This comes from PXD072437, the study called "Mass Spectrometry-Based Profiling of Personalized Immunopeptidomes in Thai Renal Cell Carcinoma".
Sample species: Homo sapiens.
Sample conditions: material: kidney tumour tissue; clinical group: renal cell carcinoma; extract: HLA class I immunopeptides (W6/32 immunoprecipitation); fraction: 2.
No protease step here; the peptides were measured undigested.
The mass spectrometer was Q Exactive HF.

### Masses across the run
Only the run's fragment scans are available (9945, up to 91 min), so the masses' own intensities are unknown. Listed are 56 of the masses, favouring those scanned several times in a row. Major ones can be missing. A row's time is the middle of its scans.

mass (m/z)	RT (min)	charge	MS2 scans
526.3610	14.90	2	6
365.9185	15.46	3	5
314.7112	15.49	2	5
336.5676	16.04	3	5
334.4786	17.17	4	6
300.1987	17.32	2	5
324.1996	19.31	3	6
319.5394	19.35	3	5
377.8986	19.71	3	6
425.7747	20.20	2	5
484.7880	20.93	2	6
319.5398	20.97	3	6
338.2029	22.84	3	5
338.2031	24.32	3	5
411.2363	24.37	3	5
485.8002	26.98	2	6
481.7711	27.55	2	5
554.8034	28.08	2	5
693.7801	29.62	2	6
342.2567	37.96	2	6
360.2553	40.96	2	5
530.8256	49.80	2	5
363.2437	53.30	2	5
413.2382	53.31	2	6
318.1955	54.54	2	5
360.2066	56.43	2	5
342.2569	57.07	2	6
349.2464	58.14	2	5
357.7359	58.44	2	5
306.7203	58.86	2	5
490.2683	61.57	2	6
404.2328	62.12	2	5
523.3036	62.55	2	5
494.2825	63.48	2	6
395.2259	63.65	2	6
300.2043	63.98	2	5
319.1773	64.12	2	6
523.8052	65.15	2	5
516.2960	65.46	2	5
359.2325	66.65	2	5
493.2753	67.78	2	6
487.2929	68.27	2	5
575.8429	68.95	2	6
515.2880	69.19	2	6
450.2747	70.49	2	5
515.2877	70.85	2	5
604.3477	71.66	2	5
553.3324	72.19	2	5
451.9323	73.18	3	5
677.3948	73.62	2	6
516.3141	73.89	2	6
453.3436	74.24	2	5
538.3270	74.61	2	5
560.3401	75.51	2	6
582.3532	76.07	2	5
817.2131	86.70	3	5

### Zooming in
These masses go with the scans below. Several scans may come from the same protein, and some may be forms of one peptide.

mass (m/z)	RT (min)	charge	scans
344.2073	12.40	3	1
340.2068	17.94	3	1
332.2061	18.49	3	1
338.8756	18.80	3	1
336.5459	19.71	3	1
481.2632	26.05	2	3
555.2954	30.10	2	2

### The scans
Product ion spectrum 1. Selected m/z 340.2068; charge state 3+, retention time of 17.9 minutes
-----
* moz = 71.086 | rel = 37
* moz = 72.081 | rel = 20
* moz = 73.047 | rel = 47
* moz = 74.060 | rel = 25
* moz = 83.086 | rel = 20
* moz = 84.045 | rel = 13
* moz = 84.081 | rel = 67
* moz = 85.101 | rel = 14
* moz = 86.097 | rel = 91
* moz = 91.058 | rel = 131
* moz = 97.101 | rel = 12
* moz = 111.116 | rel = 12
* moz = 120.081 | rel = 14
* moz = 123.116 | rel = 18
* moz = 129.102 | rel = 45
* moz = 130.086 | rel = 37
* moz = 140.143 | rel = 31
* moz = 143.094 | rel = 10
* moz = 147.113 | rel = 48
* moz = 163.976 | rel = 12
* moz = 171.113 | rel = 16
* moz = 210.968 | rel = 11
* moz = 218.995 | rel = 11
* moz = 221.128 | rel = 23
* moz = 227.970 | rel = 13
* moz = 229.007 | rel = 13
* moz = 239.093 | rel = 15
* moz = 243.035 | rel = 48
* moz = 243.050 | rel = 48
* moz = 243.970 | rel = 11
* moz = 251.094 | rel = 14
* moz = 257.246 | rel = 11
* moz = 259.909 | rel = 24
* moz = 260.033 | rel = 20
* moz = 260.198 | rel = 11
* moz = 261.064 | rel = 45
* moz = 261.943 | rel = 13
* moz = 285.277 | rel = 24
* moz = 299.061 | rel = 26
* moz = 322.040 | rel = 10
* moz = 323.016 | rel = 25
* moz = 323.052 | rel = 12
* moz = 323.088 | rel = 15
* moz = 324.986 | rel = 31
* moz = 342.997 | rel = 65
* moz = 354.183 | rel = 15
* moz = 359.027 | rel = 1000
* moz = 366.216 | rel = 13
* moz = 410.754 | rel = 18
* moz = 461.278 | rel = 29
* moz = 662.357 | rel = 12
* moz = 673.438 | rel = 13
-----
Potential peptides:
1. PTFGRSILK [good, 90%]
Protein: Tight junction protein 2 (TJP2, Q9UDY2)
Marked peaks: {"86.10": "immonium L/I", "84.08": "immonium K-NH3", "147.11": "y1", "129.10": "y1-H2O", "130.09": "y1-NH3", "461.28": "y8^2", "74.06": "y1^2", "410.75": "y7^2", "171.11": "a2", "120.08": "immonium F", "673.44": "y6", "260.20": "y2"}

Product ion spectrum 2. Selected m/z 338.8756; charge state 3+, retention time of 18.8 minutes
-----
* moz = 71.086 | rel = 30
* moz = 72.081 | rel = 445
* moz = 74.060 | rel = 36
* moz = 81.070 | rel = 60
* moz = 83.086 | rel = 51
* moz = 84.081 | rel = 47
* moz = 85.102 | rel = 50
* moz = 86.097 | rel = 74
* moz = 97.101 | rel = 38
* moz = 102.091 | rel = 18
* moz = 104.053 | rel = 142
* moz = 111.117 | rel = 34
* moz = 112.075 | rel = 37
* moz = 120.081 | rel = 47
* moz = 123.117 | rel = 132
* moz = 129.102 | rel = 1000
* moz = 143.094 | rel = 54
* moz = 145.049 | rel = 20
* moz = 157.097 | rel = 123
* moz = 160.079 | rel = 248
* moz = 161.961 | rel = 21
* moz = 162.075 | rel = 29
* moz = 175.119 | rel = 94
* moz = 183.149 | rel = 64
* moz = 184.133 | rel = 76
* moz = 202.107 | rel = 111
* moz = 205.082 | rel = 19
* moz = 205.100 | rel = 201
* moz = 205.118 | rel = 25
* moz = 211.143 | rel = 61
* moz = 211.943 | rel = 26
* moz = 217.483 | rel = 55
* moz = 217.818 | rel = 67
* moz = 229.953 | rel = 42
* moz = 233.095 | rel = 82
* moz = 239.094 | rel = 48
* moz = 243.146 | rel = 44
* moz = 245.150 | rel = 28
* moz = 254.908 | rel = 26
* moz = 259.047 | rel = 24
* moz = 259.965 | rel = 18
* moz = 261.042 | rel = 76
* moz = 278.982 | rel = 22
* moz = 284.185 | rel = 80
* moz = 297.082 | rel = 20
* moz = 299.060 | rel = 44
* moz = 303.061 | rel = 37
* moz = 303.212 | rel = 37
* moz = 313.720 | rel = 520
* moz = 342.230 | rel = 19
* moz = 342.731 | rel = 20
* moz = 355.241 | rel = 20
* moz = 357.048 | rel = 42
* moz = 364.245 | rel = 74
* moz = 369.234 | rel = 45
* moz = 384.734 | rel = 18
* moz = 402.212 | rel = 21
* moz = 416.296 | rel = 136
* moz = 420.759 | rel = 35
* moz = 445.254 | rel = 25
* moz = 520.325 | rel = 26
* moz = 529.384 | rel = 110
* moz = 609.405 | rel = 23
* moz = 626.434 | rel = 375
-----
Potential peptides:
1. GVMTPLIKR [firm, 99%]
Protein: Heat shock-related 70 kDa protein 2 (HSPA2, P54652)
Marked peaks: {"129.10": "a2", "313.72": "y5^2", "72.08": "immonium V", "626.43": "y5", "205.10": "int. MT-CO", "104.05": "immonium M", "416.30": "y3", "157.10": "b2", "529.38": "y4", "175.12": "y1", "233.10": "int. MT", "364.25": "y6^2", "86.10": "immonium L/I", "183.15": "int. PL-CO", "211.14": "int. PL", "84.08": "immonium K-NH3", "303.21": "y2", "74.06": "immonium T", "609.41": "y5-NH3", "355.24": "y6-H2O^2"}

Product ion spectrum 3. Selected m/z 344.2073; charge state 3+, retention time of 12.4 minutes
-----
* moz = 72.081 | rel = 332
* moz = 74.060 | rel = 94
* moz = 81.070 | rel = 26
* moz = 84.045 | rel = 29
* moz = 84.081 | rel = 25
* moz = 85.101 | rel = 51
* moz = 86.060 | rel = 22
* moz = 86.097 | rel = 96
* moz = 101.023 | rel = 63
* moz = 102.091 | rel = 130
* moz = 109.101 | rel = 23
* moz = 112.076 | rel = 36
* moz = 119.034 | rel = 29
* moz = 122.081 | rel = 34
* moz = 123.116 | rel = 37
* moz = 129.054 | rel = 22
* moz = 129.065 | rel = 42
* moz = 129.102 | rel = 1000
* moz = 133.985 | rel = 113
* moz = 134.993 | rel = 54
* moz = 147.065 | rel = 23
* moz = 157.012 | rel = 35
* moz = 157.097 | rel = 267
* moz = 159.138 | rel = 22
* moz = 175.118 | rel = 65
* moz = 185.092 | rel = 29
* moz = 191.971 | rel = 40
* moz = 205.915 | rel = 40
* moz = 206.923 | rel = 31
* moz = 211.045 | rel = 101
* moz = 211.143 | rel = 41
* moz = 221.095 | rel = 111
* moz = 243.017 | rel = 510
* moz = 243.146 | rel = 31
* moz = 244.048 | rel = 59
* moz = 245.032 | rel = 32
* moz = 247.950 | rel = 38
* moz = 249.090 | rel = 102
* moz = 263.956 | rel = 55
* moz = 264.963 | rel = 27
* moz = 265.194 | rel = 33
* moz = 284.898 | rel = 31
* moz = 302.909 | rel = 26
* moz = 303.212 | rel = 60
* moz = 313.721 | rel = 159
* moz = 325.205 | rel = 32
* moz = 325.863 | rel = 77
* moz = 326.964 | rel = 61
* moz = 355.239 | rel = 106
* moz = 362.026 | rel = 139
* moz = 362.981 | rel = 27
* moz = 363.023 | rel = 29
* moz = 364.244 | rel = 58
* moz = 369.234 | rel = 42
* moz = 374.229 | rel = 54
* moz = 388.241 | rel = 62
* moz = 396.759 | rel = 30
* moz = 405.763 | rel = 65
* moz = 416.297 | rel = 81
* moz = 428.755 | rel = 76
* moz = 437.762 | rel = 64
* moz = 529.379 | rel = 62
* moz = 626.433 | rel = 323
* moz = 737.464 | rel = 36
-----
Relative to scan 2, the neutral mass is about 16.00 Da heavier. Shared peaks include that scan's b2, y1, y2, y3, y4, y5, y5^2 and y6^2.
Potential peptides:
1. GVM(ox)TPLIKR [firm, 99%]
Protein: Heat shock-related 70 kDa protein 2 (HSPA2, P54652)
Marked peaks: {"129.10": "a2", "72.08": "immonium V", "626.43": "y5", "157.10": "b2", "313.72": "y5^2", "221.10": "int. M(ox)T-CO", "355.24": "y6-H2O^2", "249.09": "int. M(ox)T", "86.10": "immonium L/I", "74.06": "immonium T", "416.30": "y3", "428.76": "b8^2", "405.76": "y7-CH4SO^2", "175.12": "y1", "437.76": "y7^2", "529.38": "y4", "303.21": "y2", "364.24": "y6^2", "211.14": "int. PL", "265.19": "y4^2", "84.08": "immonium K-NH3"}

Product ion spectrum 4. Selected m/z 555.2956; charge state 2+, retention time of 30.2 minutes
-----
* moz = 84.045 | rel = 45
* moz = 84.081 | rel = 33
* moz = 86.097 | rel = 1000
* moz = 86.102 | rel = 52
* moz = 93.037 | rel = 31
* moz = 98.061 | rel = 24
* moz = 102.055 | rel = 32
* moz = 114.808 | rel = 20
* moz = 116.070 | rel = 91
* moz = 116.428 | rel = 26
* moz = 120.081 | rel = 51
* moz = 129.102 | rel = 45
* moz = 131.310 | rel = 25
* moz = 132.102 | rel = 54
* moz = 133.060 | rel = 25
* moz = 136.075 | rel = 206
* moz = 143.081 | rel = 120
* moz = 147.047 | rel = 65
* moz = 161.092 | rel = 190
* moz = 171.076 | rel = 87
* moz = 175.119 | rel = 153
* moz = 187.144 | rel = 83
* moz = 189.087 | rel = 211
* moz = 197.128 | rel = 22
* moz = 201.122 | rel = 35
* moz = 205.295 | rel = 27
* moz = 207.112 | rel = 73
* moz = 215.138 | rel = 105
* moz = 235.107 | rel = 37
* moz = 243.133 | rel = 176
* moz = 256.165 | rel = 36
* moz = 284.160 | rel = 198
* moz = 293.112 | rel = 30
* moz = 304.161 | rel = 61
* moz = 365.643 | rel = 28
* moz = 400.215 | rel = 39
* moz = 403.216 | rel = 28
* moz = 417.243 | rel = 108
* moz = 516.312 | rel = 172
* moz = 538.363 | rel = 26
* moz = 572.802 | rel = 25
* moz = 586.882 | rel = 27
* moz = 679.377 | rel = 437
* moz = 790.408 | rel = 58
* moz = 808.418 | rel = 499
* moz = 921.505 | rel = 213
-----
Potential peptides:
1. STLTIYNANI [firm, 98%]
Protein: Neural cell adhesion molecule 1 (NCAM1, P13591)
Marked peaks: {"86.10": "immonium L/I", "808.42": "y7", "679.38": "b6", "921.51": "y8", "189.09": "b2", "136.08": "immonium Y", "284.16": "b3-H2O", "161.09": "a2", "215.14": "int. TL", "171.08": "b2-H2O", "187.14": "int. TL-CO", "790.41": "y7-H2O", "132.10": "y1", "403.22": "b4", "197.13": "int. TL-H2O"}

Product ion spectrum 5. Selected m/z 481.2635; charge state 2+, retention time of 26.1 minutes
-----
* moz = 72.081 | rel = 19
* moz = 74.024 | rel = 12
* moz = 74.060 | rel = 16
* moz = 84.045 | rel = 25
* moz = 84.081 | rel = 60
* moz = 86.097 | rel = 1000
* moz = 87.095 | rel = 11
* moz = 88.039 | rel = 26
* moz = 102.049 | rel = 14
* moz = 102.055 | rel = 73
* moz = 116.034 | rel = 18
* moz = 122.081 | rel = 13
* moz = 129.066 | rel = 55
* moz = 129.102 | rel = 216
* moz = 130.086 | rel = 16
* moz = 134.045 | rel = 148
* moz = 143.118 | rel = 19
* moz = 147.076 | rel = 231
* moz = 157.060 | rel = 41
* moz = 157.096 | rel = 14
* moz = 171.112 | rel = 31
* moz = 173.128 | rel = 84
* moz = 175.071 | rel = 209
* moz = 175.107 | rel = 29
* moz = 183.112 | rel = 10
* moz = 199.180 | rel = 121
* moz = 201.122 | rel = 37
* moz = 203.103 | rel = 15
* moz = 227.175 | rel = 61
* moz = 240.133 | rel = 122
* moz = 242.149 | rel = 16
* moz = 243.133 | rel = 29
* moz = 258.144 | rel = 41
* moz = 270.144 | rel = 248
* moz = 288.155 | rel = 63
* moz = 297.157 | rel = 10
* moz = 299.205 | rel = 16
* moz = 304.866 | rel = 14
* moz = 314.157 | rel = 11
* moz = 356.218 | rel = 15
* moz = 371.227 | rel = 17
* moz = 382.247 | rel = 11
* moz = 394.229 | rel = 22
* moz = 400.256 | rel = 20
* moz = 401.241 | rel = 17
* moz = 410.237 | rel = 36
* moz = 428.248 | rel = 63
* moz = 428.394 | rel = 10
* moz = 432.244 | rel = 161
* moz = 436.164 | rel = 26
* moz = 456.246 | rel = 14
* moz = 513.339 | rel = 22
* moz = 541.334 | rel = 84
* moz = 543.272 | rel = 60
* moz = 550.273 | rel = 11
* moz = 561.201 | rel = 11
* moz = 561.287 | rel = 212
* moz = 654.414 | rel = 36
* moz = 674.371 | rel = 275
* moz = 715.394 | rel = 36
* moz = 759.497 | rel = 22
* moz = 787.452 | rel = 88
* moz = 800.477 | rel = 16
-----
Potential peptides:
1. SSLLEKGLD [firm, 99%]
Protein: Dermcidin (DCD, P81605), a common contaminant
Marked peaks: {"86.10": "immonium L/I", "674.37": "y6", "270.14": "b3-H2O", "147.08": "a2", "561.29": "y5", "175.07": "b2", "432.24": "y4", "134.05": "y1", "240.13": "int. EK-H2O", "199.18": "int. LL-CO", "787.45": "y7", "173.13": "int. SL-CO", "102.06": "immonium E", "288.16": "b3", "428.25": "int. LEKG", "227.18": "int. LL", "543.27": "y5-H2O", "84.08": "immonium K-NH3", "258.14": "int. EK", "157.06": "b2-H2O", "201.12": "int. SL", "715.39": "b7", "171.11": "int. GL", "243.13": "int. LE", "88.04": "immonium D", "84.05": "immonium E-H2O", "394.23": "y7^2", "143.12": "int. GL-CO", "116.03": "y1-H2O", "401.24": "b4", "371.23": "int. LEK", "299.21": "int. KGL", "356.22": "int. LLE", "183.11": "int. SL-H2O"}

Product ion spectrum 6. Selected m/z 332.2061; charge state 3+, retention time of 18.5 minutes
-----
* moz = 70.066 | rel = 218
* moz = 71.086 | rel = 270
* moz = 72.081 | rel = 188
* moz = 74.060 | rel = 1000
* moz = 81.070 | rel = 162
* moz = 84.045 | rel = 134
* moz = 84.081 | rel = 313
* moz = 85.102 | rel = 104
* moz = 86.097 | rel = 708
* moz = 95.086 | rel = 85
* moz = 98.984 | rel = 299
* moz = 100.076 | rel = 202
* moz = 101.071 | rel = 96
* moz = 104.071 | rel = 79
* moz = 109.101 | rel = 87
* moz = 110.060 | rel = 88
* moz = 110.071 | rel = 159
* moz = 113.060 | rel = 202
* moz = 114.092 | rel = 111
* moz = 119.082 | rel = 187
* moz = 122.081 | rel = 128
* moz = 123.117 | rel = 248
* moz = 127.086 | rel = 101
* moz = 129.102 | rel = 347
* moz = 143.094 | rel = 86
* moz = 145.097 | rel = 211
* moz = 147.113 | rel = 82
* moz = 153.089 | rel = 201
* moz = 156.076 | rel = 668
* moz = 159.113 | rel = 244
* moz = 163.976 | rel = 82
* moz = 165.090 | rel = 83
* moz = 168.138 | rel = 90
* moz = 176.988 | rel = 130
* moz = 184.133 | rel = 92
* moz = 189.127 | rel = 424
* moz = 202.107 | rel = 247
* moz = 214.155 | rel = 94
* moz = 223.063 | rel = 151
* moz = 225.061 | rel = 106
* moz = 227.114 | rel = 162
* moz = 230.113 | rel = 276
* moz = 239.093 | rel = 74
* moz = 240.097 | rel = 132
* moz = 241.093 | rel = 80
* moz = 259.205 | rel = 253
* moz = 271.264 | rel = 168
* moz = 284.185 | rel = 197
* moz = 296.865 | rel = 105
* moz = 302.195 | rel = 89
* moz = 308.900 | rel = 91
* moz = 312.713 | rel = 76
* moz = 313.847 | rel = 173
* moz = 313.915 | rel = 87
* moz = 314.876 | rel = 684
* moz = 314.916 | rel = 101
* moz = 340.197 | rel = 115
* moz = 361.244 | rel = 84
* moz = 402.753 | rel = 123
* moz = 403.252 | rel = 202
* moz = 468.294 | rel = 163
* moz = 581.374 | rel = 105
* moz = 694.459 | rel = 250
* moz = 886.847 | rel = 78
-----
Potential peptides:
1. ATQLLKLAH [firm, 99%]
Protein: Large ribosomal subunit protein eL8 (RPL7A, P62424)
Marked peaks: {"74.06": "immonium T", "86.10": "immonium L/I", "156.08": "y1", "84.08": "immonium K-NH3", "694.46": "y6", "145.10": "a2", "403.25": "y7-NH3^2", "468.29": "y4", "227.11": "y2", "110.07": "immonium H", "84.05": "immonium Q-NH3", "340.20": "y3", "581.37": "y5", "101.07": "immonium Q"}

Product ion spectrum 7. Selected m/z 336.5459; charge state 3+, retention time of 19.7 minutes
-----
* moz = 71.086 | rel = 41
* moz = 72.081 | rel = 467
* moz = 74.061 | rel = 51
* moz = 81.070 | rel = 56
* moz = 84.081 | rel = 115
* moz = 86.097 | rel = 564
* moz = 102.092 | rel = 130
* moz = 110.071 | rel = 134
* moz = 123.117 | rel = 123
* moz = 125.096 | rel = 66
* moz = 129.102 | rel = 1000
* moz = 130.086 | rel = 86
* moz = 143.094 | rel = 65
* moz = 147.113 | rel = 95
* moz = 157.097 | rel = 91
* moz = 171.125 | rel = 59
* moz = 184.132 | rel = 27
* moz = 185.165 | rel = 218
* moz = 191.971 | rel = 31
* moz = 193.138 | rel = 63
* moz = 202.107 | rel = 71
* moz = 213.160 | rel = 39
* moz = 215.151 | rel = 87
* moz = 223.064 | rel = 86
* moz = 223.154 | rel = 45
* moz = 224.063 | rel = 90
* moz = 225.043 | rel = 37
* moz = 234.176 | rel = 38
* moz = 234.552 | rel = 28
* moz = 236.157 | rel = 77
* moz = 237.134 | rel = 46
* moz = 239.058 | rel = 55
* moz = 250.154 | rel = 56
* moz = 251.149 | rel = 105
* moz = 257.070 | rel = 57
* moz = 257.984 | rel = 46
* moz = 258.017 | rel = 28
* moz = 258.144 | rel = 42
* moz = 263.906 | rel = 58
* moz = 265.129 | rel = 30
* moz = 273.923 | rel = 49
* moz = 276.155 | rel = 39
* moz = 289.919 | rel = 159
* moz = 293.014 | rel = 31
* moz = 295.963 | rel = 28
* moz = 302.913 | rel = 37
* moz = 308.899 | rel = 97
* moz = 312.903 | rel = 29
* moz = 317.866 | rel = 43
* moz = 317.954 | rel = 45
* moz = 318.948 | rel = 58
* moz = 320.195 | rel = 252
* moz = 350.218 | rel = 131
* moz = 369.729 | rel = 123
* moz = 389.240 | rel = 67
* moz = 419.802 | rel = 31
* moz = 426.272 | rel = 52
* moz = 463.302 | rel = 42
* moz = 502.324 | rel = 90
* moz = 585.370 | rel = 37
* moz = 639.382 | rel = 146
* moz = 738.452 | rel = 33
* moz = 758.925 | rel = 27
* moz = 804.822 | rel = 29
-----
Potential peptides:
1. GVIVHIIEK [firm, 99%]
Protein: Proteasome subunit beta type-3 (PSMB3, P49720)
Marked peaks: {"129.10": "a2", "86.10": "immonium L/I", "72.08": "immonium V", "320.20": "y5^2", "185.17": "int. VI-CO", "639.38": "y5", "110.07": "immonium H", "350.22": "int. IVH", "369.73": "y6^2", "84.08": "immonium K-NH3", "251.15": "int. HI", "147.11": "y1", "157.10": "b2", "502.32": "y4", "130.09": "y1-NH3", "389.24": "y3", "426.27": "y7^2", "74.06": "y1^2", "237.13": "int. VH", "223.15": "int. HI-CO", "258.14": "y2-H2O", "463.30": "int. IVHI", "213.16": "int. VI", "276.16": "y2", "738.45": "y6"}

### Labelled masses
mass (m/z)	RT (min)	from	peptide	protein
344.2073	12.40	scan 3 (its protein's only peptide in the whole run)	GVM(ox)TPLIKR	HSPA2 (rests on one peptide)
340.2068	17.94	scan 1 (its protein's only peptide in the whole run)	PTFGRSILK	TJP2 (rests on one peptide)
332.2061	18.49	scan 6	ATQLLKLAH	RPL7A
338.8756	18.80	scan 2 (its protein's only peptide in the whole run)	GVMTPLIKR	HSPA2 (rests on one peptide)
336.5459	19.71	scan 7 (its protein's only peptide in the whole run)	GVIVHIIEK	PSMB3 (rests on one peptide)
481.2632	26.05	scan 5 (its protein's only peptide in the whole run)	SSLLEKGLD	DCD, a contaminant (rests on one peptide)
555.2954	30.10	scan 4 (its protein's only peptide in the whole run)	STLTIYNANI	NCAM1 (rests on one peptide)